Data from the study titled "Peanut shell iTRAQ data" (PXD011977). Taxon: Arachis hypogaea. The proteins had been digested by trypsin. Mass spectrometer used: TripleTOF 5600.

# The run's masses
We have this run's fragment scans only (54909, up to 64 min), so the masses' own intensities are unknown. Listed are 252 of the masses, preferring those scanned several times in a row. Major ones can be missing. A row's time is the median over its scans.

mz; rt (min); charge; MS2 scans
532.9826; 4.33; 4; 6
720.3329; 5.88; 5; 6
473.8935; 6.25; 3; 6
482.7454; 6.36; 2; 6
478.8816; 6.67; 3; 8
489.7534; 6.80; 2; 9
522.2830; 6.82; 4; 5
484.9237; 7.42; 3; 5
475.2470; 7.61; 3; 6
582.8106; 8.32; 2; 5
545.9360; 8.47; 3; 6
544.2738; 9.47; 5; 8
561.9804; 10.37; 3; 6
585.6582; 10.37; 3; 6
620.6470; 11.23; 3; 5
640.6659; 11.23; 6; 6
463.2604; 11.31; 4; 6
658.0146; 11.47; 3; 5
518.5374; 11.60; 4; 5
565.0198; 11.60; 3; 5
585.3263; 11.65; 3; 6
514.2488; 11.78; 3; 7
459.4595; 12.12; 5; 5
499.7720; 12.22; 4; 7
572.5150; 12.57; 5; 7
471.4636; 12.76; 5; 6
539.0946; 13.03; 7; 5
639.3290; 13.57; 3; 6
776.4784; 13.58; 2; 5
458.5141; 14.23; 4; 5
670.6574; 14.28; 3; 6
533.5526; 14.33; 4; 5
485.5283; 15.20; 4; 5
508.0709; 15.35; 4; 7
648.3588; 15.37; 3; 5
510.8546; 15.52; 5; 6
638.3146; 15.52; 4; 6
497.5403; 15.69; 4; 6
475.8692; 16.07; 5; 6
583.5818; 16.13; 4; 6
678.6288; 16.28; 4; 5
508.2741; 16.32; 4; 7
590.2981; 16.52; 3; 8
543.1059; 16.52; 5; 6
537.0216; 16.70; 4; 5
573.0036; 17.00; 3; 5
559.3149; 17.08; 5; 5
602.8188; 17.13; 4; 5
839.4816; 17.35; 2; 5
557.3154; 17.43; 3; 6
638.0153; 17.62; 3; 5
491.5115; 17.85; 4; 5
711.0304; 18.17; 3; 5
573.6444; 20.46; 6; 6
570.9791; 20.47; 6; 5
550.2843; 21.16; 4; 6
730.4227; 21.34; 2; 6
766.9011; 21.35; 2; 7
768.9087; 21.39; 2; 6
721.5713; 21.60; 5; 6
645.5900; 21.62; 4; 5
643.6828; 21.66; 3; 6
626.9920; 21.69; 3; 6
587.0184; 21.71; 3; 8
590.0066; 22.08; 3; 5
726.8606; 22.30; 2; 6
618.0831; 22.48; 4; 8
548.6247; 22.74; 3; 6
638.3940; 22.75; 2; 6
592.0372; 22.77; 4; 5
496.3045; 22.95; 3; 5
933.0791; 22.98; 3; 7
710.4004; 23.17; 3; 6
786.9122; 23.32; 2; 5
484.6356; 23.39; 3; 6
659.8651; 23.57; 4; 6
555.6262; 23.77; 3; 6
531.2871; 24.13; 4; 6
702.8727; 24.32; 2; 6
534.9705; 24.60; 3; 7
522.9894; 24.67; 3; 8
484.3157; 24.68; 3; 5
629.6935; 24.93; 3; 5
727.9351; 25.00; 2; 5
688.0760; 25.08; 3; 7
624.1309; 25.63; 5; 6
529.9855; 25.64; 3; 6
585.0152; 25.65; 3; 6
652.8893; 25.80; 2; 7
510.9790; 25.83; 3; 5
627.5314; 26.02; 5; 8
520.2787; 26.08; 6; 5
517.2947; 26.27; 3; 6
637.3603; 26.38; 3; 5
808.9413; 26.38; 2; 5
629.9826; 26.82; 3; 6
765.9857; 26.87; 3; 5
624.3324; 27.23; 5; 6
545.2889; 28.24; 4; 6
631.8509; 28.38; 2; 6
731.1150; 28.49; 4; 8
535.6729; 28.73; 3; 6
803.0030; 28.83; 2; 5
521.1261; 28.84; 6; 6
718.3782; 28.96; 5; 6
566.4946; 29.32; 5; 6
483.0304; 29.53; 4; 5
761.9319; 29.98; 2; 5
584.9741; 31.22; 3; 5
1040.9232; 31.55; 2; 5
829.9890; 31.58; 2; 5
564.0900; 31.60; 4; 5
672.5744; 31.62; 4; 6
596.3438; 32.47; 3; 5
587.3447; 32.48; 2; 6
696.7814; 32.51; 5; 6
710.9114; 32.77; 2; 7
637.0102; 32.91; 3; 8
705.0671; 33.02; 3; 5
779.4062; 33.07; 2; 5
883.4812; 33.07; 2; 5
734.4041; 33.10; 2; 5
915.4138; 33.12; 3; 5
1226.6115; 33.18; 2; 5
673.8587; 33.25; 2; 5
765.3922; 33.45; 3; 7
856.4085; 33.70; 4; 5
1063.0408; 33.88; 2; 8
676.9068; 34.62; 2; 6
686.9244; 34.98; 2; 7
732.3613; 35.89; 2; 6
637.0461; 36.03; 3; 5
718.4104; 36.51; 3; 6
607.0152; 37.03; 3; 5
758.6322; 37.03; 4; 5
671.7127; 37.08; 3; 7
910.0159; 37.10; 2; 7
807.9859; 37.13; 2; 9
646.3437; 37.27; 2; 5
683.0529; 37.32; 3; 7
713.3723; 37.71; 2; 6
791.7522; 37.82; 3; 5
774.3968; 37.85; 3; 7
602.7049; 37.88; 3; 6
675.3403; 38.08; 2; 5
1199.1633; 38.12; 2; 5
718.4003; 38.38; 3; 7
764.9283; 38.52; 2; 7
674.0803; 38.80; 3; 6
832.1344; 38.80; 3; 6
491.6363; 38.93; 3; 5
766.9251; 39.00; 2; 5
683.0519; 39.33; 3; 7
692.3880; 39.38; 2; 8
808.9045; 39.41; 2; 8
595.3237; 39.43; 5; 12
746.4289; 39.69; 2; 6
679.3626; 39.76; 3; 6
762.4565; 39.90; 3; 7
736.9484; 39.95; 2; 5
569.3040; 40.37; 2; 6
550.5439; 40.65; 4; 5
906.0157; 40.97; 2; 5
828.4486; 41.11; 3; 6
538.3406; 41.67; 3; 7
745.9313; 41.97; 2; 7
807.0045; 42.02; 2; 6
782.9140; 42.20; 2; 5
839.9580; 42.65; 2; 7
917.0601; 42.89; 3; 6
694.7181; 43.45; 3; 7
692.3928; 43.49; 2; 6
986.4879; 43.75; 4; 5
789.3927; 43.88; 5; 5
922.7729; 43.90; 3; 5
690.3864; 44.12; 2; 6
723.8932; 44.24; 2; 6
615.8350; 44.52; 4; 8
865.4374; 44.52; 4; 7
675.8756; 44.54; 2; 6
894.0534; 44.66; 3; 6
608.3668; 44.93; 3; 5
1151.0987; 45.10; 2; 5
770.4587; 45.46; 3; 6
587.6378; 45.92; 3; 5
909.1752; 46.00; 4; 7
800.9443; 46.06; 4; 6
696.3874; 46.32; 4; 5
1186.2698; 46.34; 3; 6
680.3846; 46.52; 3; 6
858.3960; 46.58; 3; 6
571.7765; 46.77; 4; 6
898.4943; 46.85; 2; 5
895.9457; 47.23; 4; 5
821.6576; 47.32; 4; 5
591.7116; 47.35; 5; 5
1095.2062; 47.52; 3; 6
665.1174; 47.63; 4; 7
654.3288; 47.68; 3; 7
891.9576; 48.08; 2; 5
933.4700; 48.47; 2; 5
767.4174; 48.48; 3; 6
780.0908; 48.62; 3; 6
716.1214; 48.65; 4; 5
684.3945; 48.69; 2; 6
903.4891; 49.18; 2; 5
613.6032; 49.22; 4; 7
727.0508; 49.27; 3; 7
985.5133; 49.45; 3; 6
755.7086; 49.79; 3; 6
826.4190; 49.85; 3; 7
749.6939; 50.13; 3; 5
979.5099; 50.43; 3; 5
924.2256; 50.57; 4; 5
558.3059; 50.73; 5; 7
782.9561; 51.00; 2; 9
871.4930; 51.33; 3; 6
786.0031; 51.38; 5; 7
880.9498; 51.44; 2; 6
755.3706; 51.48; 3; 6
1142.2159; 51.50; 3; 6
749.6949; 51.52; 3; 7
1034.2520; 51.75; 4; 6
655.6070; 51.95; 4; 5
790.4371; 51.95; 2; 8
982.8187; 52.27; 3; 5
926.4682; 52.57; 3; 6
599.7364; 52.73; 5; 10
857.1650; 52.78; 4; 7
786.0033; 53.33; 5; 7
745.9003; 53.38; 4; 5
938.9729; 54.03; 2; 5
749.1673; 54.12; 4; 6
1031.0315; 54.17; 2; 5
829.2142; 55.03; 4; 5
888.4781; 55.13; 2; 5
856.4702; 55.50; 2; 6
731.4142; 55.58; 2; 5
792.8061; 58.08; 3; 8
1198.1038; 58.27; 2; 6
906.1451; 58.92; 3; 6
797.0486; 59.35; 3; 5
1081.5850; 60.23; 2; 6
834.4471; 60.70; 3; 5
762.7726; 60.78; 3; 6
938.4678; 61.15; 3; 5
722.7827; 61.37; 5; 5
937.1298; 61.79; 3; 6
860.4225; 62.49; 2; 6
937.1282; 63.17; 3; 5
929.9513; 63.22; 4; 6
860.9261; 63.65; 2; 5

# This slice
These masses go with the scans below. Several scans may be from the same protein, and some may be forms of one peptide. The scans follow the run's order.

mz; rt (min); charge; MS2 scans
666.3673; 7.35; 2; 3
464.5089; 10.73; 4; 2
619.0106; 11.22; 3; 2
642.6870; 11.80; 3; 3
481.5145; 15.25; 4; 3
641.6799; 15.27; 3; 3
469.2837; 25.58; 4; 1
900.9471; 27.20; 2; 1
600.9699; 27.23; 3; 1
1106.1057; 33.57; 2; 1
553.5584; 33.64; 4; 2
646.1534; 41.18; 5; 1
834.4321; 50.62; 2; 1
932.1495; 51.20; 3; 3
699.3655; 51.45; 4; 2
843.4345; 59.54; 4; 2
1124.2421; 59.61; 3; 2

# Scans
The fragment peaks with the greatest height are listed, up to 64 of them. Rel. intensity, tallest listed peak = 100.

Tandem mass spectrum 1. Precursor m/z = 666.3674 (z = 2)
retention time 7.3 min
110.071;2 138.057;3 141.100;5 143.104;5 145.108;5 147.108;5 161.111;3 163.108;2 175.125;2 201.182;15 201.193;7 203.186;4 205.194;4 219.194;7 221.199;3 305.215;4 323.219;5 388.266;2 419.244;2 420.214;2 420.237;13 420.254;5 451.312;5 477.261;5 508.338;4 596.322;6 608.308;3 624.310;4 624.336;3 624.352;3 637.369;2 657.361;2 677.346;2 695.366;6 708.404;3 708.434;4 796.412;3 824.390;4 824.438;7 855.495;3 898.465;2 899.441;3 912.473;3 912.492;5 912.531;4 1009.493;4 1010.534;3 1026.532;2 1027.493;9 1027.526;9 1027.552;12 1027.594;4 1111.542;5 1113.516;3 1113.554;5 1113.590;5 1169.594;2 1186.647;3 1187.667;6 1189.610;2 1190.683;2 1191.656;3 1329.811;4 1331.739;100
Top hit: [+304.2054]-DGFAEGK[+304.2054]
How sure: 70%
Competing matches: another sequence or form (prob. 30%)
From: Eukaryotic translation initiation factor 5A (IF5A, J7LMM2), if the peptide is right
Explained peaks: y5-18^2 = 419.244; b1 = 420.237; y1 = 451.312; b2 = 477.261; y2 = 508.338; b3 = 624.336; parent-18^2 = 657.361; b4-18 = 677.346; b4 = 695.366; y5 = 855.495; y6 = 912.492; parent = 1331.739

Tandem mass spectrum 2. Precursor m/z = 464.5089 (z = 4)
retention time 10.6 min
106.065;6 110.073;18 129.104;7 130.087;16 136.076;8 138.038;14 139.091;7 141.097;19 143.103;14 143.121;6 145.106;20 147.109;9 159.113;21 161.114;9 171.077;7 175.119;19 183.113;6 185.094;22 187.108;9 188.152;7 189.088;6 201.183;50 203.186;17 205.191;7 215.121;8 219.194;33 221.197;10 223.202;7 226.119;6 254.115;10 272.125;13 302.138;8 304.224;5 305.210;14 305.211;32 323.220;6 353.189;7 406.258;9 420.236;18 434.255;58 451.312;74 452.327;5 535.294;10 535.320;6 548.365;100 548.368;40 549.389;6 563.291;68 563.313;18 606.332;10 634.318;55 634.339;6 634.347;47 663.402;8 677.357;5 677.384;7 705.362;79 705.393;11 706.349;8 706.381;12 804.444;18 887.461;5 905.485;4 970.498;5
Top hit: [+304.2054]-EEAAVTTSVDPK[+304.2054]
How sure: 99%
From: Small ribosomal subunit protein cS22 (Ahy_A08g040312, A0A445BZI1)
Explained peaks: internal EAA = 272.125; cleaved tag = 305.211; a1 = 406.258; b1 = 434.255; y1 = 451.312; a2 = 535.294; y2 = 548.368; b2 = 563.291; a3 = 606.332; b3 = 634.339; y3 = 663.402; b4 = 705.362; b5 = 804.444; b6-18 = 887.461; b6 = 905.485

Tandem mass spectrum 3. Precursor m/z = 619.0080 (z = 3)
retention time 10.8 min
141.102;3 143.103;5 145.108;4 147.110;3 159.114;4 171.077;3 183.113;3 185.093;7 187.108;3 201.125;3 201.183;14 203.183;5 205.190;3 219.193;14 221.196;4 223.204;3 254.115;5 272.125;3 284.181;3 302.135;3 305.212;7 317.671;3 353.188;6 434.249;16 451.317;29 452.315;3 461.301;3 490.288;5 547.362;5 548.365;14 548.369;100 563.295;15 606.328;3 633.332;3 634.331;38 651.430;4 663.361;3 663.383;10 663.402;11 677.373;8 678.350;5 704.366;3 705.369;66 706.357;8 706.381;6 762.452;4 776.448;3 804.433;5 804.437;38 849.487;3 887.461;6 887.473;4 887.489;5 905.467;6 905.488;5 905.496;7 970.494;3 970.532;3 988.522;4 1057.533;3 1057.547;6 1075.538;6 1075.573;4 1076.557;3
Same neutral mass as scan 2, at another charge and at about the same time. Shared peaks include scan 2's b2, b3, b4, b5, b6, y1, y2 and y3.
Top hit: [+304.2054]-EEAAVTTSVDPK[+304.2054]
How sure: 99%
From: Small ribosomal subunit protein cS22 (Ahy_A08g040312, A0A445BZI1)
Explained peaks: internal SV-28 = 159.114; internal SV = 187.108; internal EAA = 272.125; internal SVD = 302.135; cleaved tag = 305.212; b1 = 434.249; y1 = 451.317; y2 = 548.369; b2 = 563.295; b3 = 634.331; y3 = 663.402; a4 = 677.373; b4 = 705.369; y4 = 762.452; b5 = 804.437; y5 = 849.487; b6-18 = 887.473; b6 = 905.488; b7-18 = 988.522

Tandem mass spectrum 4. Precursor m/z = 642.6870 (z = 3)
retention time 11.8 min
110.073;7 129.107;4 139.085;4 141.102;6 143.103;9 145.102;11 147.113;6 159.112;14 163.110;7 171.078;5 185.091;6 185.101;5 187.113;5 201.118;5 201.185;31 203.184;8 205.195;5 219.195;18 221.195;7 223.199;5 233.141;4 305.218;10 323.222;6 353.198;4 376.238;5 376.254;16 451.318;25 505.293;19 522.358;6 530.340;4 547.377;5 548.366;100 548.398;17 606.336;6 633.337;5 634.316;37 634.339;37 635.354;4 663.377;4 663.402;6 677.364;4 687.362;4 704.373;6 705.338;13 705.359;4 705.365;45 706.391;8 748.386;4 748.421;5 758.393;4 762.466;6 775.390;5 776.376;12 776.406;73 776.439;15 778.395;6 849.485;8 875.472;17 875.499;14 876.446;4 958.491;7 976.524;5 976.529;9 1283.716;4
Against scan 2, the neutral mass is about 71.03 Da heavier. Shared peaks include that scan's y1, y2 and y3. Shifted by that mass: scan 2's b1 to 505.293 (b2 here), b2 to 634.339 (b3 here), b3 to 705.365 (b4 here), b4 to 776.406 (b5 here), b5 to 875.472 (b6 here).
Top hit: [+304.2054]-AEEAAVTTSVDPK[+304.2054]
How sure: 99%
From: Small ribosomal subunit protein cS22 (Ahy_A08g040312, A0A445BZI1)
Explained peaks: b1 = 376.254; y1 = 451.318; b2 = 505.293; y2 = 548.366; a3 = 606.336; b3 = 634.339; y3 = 663.402; b4-18 = 687.362; b4 = 705.365; b5-18 = 758.393; y4 = 762.466; b5 = 776.406; y5 = 849.485; b6 = 875.472; b7 = 976.524

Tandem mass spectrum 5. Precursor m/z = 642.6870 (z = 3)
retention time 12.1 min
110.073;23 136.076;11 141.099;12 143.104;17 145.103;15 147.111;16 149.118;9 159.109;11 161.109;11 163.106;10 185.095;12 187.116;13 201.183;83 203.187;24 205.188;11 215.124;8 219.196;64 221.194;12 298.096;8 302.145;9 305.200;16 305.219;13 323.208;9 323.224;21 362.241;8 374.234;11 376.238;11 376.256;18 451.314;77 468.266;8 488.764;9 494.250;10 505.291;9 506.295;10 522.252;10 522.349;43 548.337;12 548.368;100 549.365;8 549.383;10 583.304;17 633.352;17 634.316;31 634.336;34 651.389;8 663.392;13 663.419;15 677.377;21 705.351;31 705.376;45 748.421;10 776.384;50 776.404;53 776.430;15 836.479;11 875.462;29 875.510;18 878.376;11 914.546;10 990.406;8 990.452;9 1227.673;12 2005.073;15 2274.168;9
Same precursor as scan 4 and at about the same time. Shared peaks include that scan's b2, b3, b4, b5, b6, y1, y2 and y3.
Top hit: [+304.2054]-AEEAAVTTSVDPK[+304.2054]
How sure: 99%
From: Small ribosomal subunit protein cS22 (Ahy_A08g040312, A0A445BZI1)
Explained peaks: b1 = 376.256; y1 = 451.314; b2 = 505.291; y2 = 548.368; b3 = 634.336; y3 = 663.392; a4 = 677.377; b4 = 705.376; b5 = 776.404; b6 = 875.462

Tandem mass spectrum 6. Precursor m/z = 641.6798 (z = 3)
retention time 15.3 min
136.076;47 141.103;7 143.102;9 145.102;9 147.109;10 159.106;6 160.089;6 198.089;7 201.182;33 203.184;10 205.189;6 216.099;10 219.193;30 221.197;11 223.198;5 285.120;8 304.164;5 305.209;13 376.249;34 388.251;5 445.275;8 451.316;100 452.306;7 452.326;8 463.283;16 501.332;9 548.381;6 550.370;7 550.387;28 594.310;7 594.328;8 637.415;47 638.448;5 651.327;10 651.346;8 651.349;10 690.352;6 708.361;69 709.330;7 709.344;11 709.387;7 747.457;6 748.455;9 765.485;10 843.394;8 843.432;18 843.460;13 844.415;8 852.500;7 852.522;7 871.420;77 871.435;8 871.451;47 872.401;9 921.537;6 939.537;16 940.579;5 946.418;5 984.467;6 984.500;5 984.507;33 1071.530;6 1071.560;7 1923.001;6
Top hit: [+304.2054]-ASMGGYISSQSVK[+304.2054]
How sure: 99%
From: proteasome endopeptidase complex (Ahy_A08g041240, A0A445C227)
Explained peaks: immonium Y = 136.076; internal SQ-18 = 198.089; internal SQ = 216.099; cleaved tag = 305.209; b1 = 376.249; b2-18 = 445.275; y1 = 451.316; b2 = 463.283; y2 = 550.387; b3 = 594.328; y3 = 637.415; b4 = 651.346; b5-18 = 690.352; b5 = 708.361; y4-18 = 747.457; y4-17 = 748.455; y4 = 765.485; a6 = 843.432; y5 = 852.500; b6 = 871.435; y6-18 = 921.537; y6 = 939.537; b7 = 984.507; b8 = 1071.530

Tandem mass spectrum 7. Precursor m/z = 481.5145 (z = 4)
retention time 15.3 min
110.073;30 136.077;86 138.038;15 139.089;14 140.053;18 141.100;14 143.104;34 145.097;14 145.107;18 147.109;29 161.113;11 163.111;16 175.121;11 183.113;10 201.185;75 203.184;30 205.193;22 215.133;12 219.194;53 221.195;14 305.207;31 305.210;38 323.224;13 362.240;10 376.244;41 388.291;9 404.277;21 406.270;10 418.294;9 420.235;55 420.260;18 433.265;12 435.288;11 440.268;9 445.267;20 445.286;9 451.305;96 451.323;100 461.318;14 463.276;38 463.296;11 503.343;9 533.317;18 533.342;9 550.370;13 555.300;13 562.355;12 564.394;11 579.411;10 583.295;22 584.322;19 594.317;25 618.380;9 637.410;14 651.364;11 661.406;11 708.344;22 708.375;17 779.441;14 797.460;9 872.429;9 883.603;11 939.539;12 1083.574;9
Same neutral mass as scan 6, in a different charge state and at about the same time. Recurring here: that scan's b1, b2, b3, b5, y1, y3 and y6.
Top hit: [+304.2054]-ASMGGYISSQSVK[+304.2054]
How sure: 99%
From: proteasome endopeptidase complex (Ahy_A08g041240, A0A445C227)
Explained peaks: immonium Y = 136.077; cleaved tag = 305.210; b1 = 376.244; a2 = 435.288; b2-18 = 445.267; y1 = 451.323; b2 = 463.276; b3 = 594.317; y3 = 637.410; b5 = 708.375; y6 = 939.539

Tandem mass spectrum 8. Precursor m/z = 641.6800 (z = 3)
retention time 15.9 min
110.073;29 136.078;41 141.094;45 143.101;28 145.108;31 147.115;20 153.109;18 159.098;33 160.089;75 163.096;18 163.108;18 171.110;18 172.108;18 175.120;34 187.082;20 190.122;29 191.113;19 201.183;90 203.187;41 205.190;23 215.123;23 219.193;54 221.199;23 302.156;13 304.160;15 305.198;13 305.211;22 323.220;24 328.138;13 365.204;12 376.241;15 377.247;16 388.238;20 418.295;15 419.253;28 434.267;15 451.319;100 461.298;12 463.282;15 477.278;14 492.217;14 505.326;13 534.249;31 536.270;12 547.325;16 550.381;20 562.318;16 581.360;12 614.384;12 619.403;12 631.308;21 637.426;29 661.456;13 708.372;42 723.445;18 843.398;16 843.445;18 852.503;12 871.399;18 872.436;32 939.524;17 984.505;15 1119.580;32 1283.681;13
Same precursor as scan 6. Shared peaks include scan 6's b2, b5, b7, y1, y2, y3, y5 and y6.
Top hit: [+304.2054]-ASMGGYISSQSVK[+304.2054]
How sure: 99%
From: proteasome endopeptidase complex (Ahy_A08g041240, A0A445C227)
Explained peaks: immonium Y = 136.078; cleaved tag = 305.211; y1 = 451.319; b2 = 463.282; y2 = 550.381; y3-18 = 619.403; y3 = 637.426; b5 = 708.372; y5 = 852.503; y6 = 939.524; b7 = 984.505

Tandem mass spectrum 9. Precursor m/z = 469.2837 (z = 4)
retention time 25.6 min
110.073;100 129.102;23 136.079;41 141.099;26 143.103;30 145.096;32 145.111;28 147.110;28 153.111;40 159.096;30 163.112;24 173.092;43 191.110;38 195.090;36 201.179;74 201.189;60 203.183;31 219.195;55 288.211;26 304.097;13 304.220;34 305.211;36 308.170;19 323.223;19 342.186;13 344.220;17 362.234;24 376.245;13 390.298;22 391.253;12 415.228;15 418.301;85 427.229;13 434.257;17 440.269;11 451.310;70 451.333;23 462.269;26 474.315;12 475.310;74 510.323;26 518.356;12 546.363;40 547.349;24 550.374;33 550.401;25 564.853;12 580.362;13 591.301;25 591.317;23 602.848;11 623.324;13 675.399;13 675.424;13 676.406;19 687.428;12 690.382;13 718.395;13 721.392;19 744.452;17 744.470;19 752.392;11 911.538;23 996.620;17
Top hit: [+304.2054]-IGAEATAVIGHVK[+304.2054]
How sure: 99%
From: Uncharacterized protein (Ahy_B06g079855, A0A444YGD3)
Explained peaks: immonium H = 110.073; cleaved tag = 305.211; internal IGH = 308.170; y3^2 = 344.220; a1 = 390.298; b1 = 418.301; y1 = 451.310; b2 = 475.310; a3 = 518.356; b3 = 546.363; y8^2 = 564.853; b4 = 675.399; y4 = 744.470

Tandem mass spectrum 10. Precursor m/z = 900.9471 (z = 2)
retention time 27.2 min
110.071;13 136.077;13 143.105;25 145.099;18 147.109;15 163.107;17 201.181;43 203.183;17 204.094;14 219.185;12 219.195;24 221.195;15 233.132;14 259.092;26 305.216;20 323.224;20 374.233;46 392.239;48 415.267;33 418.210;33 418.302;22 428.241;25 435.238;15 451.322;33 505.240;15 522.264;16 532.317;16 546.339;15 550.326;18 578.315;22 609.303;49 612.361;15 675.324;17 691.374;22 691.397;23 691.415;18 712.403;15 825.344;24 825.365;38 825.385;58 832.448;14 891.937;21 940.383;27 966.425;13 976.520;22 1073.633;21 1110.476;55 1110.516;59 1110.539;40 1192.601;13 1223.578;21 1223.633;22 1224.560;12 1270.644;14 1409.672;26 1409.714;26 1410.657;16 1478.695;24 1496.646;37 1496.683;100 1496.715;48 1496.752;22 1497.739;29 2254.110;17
Top hit: [+304.2054]-SWLGLDSESSPYR
How sure: 99%
From: Uncharacterized protein (Ahy_B06g079855, A0A444YGD3)
Explained peaks: immonium Y = 136.077; b1 = 392.239; y3-17 = 418.210; y3 = 435.238; y4-17 = 505.240; y4 = 522.264; a2 = 550.326; b2 = 578.315; y5 = 609.303; b3 = 691.415; y7 = 825.365; parent-18^2 = 891.937; y8 = 940.383; b6 = 976.520; y10 = 1110.516; b8 = 1192.601; y11 = 1223.578; y12 = 1409.672

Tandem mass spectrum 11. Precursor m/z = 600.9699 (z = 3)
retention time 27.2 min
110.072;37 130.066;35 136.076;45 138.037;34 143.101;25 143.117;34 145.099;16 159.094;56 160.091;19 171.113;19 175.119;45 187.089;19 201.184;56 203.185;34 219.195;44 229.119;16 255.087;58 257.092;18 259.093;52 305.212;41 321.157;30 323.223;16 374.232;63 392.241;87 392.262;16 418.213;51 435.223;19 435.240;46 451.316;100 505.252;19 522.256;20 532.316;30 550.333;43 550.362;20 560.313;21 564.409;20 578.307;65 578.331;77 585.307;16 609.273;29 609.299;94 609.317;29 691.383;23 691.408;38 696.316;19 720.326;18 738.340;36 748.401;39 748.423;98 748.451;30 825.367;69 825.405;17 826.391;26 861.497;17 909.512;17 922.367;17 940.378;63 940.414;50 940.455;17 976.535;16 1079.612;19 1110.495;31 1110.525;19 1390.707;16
The same neutral mass as scan 10, in a different charge state and at about the same time. Recurring here: that scan's b1, b3, b6, y3, y5, y7 and y10.
Top hit: [+304.2054]-SWLGLDSESSPYR
How sure: 99%
From: Uncharacterized protein (Ahy_B06g079855, A0A444YGD3)
Explained peaks: immonium Y = 136.076; internal LG-28 = 143.117; immonium W = 159.094; internal LG = 171.113; y1 = 175.119; internal LD = 229.119; cleaved tag = 305.212; y2-17 = 321.157; b1 = 392.241; y3-17 = 418.213; y3 = 435.240; a2 = 550.333; b2-18 = 560.313; b2 = 578.331; y5 = 609.299; b3 = 691.408; y6-18 = 720.326; y6 = 738.340; b4 = 748.423; y7 = 825.367; b5 = 861.497; y8 = 940.414; b6 = 976.535; y10 = 1110.495

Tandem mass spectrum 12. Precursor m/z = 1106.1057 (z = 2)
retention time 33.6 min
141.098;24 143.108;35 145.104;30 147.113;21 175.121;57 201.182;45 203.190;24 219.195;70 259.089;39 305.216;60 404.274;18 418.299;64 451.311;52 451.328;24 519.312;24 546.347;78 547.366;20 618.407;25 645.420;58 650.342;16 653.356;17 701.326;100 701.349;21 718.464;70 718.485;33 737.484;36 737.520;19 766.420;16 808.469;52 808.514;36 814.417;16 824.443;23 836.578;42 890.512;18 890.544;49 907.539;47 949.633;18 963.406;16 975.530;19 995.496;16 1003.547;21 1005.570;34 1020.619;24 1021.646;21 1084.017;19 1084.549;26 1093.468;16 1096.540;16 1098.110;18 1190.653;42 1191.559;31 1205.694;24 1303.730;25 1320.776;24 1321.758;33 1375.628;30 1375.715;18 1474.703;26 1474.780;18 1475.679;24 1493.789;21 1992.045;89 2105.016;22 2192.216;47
Top hit: [+304.2054]-LQVYVLGQ[+0.9840]N[+0.9840]GDGPLK[+304.2054]
How sure: 50%
Competing matches: [+304.2054]-LQVYVLGQN[+0.9840]GDGPLK[+304.2054] as its M+1 isotope (prob. 45%)
A deamidated peptide is hard to tell from a heavier isotope of the unmodified one.
From: Uncharacterized protein (Ahy_B03g062459, A0A444ZUC3)
Explained peaks for the leading candidate: b1 = 418.299; y1 = 451.311; b2 = 546.347; y2-17 = 547.366; b3 = 645.420; y4 = 718.485; b4 = 808.469; y13-18^2 = 824.443; y6 = 890.512; b5-17 = 890.544; b5 = 907.539; y7 = 1005.570; b6 = 1020.619; b9-18 = 1303.730; b11 = 1493.789

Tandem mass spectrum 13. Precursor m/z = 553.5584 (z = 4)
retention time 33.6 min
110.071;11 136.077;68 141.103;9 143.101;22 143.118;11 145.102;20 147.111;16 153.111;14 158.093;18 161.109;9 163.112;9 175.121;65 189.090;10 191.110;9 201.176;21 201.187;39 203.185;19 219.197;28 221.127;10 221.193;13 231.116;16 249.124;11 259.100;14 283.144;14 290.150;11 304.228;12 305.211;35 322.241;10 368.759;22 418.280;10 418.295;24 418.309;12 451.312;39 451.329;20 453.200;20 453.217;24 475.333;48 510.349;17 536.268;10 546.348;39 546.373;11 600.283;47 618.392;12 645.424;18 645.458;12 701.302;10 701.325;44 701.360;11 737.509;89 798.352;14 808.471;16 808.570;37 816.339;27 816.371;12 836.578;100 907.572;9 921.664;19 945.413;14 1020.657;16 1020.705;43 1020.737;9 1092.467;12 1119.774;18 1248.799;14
Top hit: [+304.2054]-LQVYVLGQ[+0.9840]N[+0.9840]GDGPLK[+304.2054]
How sure: 20%
Competing matches: [+304.2054]-LQVYVLGQN[+0.9840]GDGPLK[+304.2054] as its M+1 isotope (prob. 10%); another sequence or form (prob. 70%)
A deamidated peptide is hard to tell from a heavier isotope of the unmodified one.
From: Uncharacterized protein (Ahy_B03g062459, A0A444ZUC3), if the peptide is right
Explained peaks for the leading candidate: immonium Y = 136.077; cleaved tag = 305.211; b1 = 418.295; y1 = 451.312; b2 = 546.348; b3 = 645.424; b4 = 808.471; b5 = 907.572; b6 = 1020.657

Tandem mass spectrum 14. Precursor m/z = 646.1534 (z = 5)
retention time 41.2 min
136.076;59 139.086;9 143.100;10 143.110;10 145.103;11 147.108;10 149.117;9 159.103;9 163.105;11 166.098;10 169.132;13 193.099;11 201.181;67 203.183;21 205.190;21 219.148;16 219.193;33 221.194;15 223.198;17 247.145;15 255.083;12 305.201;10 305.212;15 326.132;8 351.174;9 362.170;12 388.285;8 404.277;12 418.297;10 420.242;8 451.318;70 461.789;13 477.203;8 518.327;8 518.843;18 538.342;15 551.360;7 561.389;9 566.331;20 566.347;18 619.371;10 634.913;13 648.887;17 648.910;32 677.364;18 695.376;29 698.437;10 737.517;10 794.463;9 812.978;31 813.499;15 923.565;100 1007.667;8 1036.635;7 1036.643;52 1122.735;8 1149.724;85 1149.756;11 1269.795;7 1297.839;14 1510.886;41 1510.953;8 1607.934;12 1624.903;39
Top hit: [+304.2054]-K[+304.2054]ADLLFVDNPVGTGYSFVEDK[+304.2054]
How sure: 99%
From: Carboxypeptidase (Ahy_A03g016980, A0A445E4U9)
Explained peaks: immonium Y = 136.076; internal FV-28 = 219.148; internal FV = 247.145; cleaved tag = 305.212; internal FVD = 362.170; y1 = 451.318; b4^2 = 518.843; y2 = 566.347; b6^2 = 648.910; y3 = 695.376; b7^2 = 698.437; b1 = 737.517; y4 = 794.463; b9^2 = 812.978; b3 = 923.565; b4 = 1036.643; b5 = 1149.756; b8 = 1510.886; b9-17 = 1607.934

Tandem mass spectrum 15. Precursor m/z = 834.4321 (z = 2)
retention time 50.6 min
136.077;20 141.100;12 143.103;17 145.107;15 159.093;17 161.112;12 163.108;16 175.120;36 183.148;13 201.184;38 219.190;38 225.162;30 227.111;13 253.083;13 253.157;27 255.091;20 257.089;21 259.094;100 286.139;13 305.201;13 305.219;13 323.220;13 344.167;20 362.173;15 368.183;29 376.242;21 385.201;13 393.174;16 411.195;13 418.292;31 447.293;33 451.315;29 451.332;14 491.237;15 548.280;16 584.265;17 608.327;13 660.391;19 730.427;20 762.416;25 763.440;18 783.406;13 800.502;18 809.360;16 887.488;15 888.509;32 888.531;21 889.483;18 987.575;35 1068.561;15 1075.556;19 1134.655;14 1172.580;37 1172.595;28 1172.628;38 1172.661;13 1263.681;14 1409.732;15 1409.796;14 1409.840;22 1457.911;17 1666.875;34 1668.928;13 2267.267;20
Top hit: unassigned

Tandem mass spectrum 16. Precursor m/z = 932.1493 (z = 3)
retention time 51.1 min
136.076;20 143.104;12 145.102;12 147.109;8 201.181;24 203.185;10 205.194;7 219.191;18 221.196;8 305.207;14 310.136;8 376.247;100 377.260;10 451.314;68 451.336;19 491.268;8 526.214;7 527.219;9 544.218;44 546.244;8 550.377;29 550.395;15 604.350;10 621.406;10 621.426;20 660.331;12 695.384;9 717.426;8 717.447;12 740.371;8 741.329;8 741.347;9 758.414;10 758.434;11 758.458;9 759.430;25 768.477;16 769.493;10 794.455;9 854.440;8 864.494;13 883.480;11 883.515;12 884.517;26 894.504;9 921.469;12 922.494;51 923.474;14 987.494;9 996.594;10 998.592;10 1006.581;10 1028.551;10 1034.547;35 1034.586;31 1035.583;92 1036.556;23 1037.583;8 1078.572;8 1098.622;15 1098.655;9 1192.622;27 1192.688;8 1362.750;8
Compared with scan 14, the neutral mass is about 432.30 Da lighter. The peaks in common include scan 14's y1, y3 and y4. Shifted by that mass: that scan's b3 to 491.268 (b2 here), b4 to 604.350 (b3 here), b5 to 717.447 (b4 here).
Top hit: [+304.2054]-ADLLFVDNPVGTGYSFVEDK[+304.2054]
How sure: 90%
From: Carboxypeptidase (Ahy_A03g016980, A0A445E4U9)
Explained peaks: immonium Y = 136.076; b1 = 376.247; y1 = 451.314; b2 = 491.268; b3 = 604.350; y3 = 695.384; b4 = 717.447; y4 = 794.455; b5 = 864.494; y6 = 1028.551; b8 = 1192.622

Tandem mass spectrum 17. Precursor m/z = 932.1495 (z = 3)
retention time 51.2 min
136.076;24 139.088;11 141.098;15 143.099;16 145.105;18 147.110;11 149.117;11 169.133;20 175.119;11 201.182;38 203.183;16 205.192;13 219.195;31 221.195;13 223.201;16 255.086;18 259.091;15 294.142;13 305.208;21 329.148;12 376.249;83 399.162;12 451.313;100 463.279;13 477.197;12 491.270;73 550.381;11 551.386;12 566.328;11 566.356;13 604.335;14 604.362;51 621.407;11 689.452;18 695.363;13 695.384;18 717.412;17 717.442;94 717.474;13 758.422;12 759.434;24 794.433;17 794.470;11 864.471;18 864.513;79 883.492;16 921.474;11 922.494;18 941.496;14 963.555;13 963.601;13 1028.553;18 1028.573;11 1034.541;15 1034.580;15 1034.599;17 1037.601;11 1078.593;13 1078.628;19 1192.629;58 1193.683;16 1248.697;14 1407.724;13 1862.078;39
Same precursor as scan 16 and at about the same time. Recurring here: scan 16's b3, b4, b5, b8, y1, y3, y4 and y6.
Top hit: [+304.2054]-ADLLFVDNPVGTGYSFVEDK[+304.2054]
How sure: 99%
From: Carboxypeptidase (Ahy_A03g016980, A0A445E4U9)
Explained peaks: immonium Y = 136.076; b1 = 376.249; y1 = 451.313; a2 = 463.279; b2 = 491.270; y2 = 566.356; b3 = 604.362; a4 = 689.452; y3 = 695.384; b4 = 717.442; y4 = 794.470; b5 = 864.513; b6 = 963.601; y6 = 1028.553; b7 = 1078.593; b8 = 1192.629

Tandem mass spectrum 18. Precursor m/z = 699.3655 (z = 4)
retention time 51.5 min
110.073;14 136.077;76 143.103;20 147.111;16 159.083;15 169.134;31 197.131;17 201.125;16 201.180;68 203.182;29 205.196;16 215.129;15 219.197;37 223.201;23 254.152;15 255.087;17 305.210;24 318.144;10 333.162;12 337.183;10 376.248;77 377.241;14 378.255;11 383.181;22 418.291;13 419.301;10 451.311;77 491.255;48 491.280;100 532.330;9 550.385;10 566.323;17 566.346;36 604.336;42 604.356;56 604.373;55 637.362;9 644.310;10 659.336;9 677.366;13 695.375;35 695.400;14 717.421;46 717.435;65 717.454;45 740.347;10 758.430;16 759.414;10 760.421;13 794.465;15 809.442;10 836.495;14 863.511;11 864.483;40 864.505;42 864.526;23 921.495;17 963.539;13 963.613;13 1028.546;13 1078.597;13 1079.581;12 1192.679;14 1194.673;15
The same neutral mass as scan 17, in a different charge state and at about the same time. Shared peaks include scan 17's b4, b5, b7, y1, y2, y3, y4 and y6.
Top hit: [+304.2054]-ADLLFVDNPVGTGYSFVEDK[+304.2054]
How sure: 99%
From: Carboxypeptidase (Ahy_A03g016980, A0A445E4U9)
Explained peaks: immonium Y = 136.077; cleaved tag = 305.210; b1 = 376.248; y1 = 451.311; b2 = 491.280; y2 = 566.346; b3 = 604.356; y3-18 = 677.366; y3 = 695.375; b4 = 717.454; y4 = 794.465; b5 = 864.505; y6 = 1028.546; b7 = 1078.597

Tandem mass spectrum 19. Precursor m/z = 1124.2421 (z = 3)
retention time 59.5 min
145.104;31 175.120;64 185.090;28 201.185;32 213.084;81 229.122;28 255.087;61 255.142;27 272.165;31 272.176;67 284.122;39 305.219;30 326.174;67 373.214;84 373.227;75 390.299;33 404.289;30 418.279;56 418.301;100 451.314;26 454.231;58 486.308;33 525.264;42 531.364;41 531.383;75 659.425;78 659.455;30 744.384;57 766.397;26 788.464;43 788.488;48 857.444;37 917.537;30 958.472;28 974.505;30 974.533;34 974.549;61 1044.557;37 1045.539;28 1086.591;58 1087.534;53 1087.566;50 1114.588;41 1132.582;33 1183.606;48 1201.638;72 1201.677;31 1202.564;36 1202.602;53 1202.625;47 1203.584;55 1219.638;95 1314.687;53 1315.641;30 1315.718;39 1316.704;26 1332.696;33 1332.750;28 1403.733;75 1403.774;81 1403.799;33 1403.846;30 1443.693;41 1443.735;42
Top hit: [+304.2054]-LLQEEGASSLAPDLQAQIDETLEEITPR
How sure: 99%
From: Uncharacterized protein (Ahy_B06g079855, A0A444YGD3)
Explained peaks: y1 = 175.120; internal DL = 229.122; y2-17 = 255.142; y2 = 272.176; internal PDL = 326.174; y3 = 373.214; a1 = 390.299; b1 = 418.301; internal PDLQ = 454.231; y4 = 486.308; b2 = 531.383; b3 = 659.455; y6 = 744.384; b4 = 788.488; b5 = 917.537; b6 = 974.549; y9 = 1087.566; b8-18 = 1114.588; b9-18 = 1201.638; y10 = 1202.602; b9-17 = 1202.625; b9 = 1219.638; b10-17 = 1315.718; b10 = 1332.750; b11 = 1403.774; y12 = 1443.735

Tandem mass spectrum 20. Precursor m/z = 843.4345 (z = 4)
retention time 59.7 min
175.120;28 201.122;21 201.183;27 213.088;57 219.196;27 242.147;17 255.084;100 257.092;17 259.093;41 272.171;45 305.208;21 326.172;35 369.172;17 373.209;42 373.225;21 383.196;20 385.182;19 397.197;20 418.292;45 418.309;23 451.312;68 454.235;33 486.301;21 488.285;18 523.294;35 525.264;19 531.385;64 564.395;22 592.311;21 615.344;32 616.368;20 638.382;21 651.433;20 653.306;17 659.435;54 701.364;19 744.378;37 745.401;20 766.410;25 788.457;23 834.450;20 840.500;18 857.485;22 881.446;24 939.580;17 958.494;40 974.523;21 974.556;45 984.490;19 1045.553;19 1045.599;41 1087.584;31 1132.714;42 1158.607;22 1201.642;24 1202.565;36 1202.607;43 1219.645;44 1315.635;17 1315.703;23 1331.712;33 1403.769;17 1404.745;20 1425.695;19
Same neutral mass as scan 19, in a different charge state and at about the same time. Shared peaks include scan 19's b9, b11, y1, y2, y4, y6, y9 and y10.
Top hit: [+304.2054]-LLQEEGASSLAPDLQAQIDETLEEITPR
How sure: 99%
From: Uncharacterized protein (Ahy_B06g079855, A0A444YGD3)
Explained peaks: y1 = 175.120; y2 = 272.171; internal PDL = 326.172; y3 = 373.225; b1 = 418.292; y4 = 486.301; internal PDLQA = 525.264; b2 = 531.385; y5 = 615.344; b3 = 659.435; y6 = 744.378; y7 = 857.485; b6 = 974.556; y17^2 = 984.490; b7 = 1045.599; y9 = 1087.584; b9-18 = 1201.642; y10 = 1202.607; b9 = 1219.645; b10-17 = 1315.703; b11 = 1403.769; y12-18 = 1425.695

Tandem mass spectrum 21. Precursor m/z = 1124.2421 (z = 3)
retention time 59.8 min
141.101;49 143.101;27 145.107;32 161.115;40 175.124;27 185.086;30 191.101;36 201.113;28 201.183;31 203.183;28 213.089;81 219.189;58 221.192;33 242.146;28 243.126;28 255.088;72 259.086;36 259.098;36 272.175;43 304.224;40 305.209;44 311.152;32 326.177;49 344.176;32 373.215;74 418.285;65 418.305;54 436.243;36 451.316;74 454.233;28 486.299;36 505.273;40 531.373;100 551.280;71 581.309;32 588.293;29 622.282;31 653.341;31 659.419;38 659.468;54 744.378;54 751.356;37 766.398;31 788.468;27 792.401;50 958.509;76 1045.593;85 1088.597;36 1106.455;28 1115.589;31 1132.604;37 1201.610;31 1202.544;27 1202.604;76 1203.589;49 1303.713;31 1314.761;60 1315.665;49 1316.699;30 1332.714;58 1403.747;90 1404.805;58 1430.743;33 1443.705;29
Same precursor as scan 19 and at about the same time. The peaks in common include scan 19's b2, b11, y2, y3, y4, y6, y10 and y12.
Top hit: [+304.2054]-LLQEEGASSLAPDLQAQIDETLEEITPR
How sure: 99%
From: Uncharacterized protein (Ahy_B06g079855, A0A444YGD3)
Explained peaks: y2 = 272.175; cleaved tag = 305.209; internal ETL = 344.176; y3 = 373.215; b1 = 418.285; y4 = 486.299; b2 = 531.373; b3 = 659.419; y6 = 744.378; b4 = 788.468; y8 = 958.509; b7 = 1045.593; b8-17 = 1115.589; b8 = 1132.604; b9-18 = 1201.610; y10 = 1202.604; y11 = 1315.665; b10 = 1332.714; b11 = 1403.747; y12 = 1443.705

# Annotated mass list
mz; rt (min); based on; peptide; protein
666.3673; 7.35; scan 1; [+304.2054]-DGFAEGK[+304.2054] (uncertain); IF5A, if the peptide is right
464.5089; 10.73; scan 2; [+304.2054]-EEAAVTTSVDPK[+304.2054]; Small ribosomal subunit protein cS22 (A0A445BZI1)
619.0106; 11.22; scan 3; [+304.2054]-EEAAVTTSVDPK[+304.2054]; Small ribosomal subunit protein cS22 (A0A445BZI1)
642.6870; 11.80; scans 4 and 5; [+304.2054]-AEEAAVTTSVDPK[+304.2054]; Small ribosomal subunit protein cS22 (A0A445BZI1)
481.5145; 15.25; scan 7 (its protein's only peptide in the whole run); [+304.2054]-ASMGGYISSQSVK[+304.2054]; proteasome endopeptidase complex (A0A445C227) (rests on one peptide)
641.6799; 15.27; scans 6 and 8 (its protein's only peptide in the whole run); [+304.2054]-ASMGGYISSQSVK[+304.2054]; proteasome endopeptidase complex (A0A445C227) (rests on one peptide)
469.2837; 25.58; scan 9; [+304.2054]-IGAEATAVIGHVK[+304.2054]; Uncharacterized protein (A0A444YGD3)
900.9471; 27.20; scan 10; [+304.2054]-SWLGLDSESSPYR; Uncharacterized protein (A0A444YGD3)
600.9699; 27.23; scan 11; [+304.2054]-SWLGLDSESSPYR; Uncharacterized protein (A0A444YGD3)
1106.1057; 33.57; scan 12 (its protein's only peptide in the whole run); [+304.2054]-LQVYVLGQ[+0.9840]N[+0.9840]GDGPLK[+304.2054] (uncertain); Uncharacterized protein (A0A444ZUC3) (rests on one peptide)
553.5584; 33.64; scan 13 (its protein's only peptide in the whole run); [+304.2054]-LQVYVLGQ[+0.9840]N[+0.9840]GDGPLK[+304.2054] (only a guess); Uncharacterized protein (A0A444ZUC3), if the peptide is right (rests on one peptide)
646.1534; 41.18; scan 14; [+304.2054]-K[+304.2054]ADLLFVDNPVGTGYSFVEDK[+304.2054]; Carboxypeptidase (A0A445E4U9)
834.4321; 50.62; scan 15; not assigned; -
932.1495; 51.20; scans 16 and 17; [+304.2054]-ADLLFVDNPVGTGYSFVEDK[+304.2054]; Carboxypeptidase (A0A445E4U9)
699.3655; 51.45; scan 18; [+304.2054]-ADLLFVDNPVGTGYSFVEDK[+304.2054]; Carboxypeptidase (A0A445E4U9)
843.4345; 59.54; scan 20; [+304.2054]-LLQEEGASSLAPDLQAQIDETLEEITPR; Uncharacterized protein (A0A444YGD3)
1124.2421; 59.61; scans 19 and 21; [+304.2054]-LLQEEGASSLAPDLQAQIDETLEEITPR; Uncharacterized protein (A0A444YGD3)

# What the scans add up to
- Scans 2, 3, 4 and 5: 2 peptides of Small ribosomal subunit protein cS22 (Ahy_A08g040312, A0A445BZI1). These scans cover residues 56-68 of its 1872 residues.
- Scans 9, 10, 11, 19, 20 and 21: 3 peptides of Uncharacterized protein (Ahy_B06g079855, A0A444YGD3). These scans cover residues 238-265, 417-429 and 511-523 of its 786 residues.
- Scans 14, 16, 17 and 18: 2 peptides of Carboxypeptidase (Ahy_A03g016980, A0A445E4U9). These scans cover residues 104-124 of its 463 residues.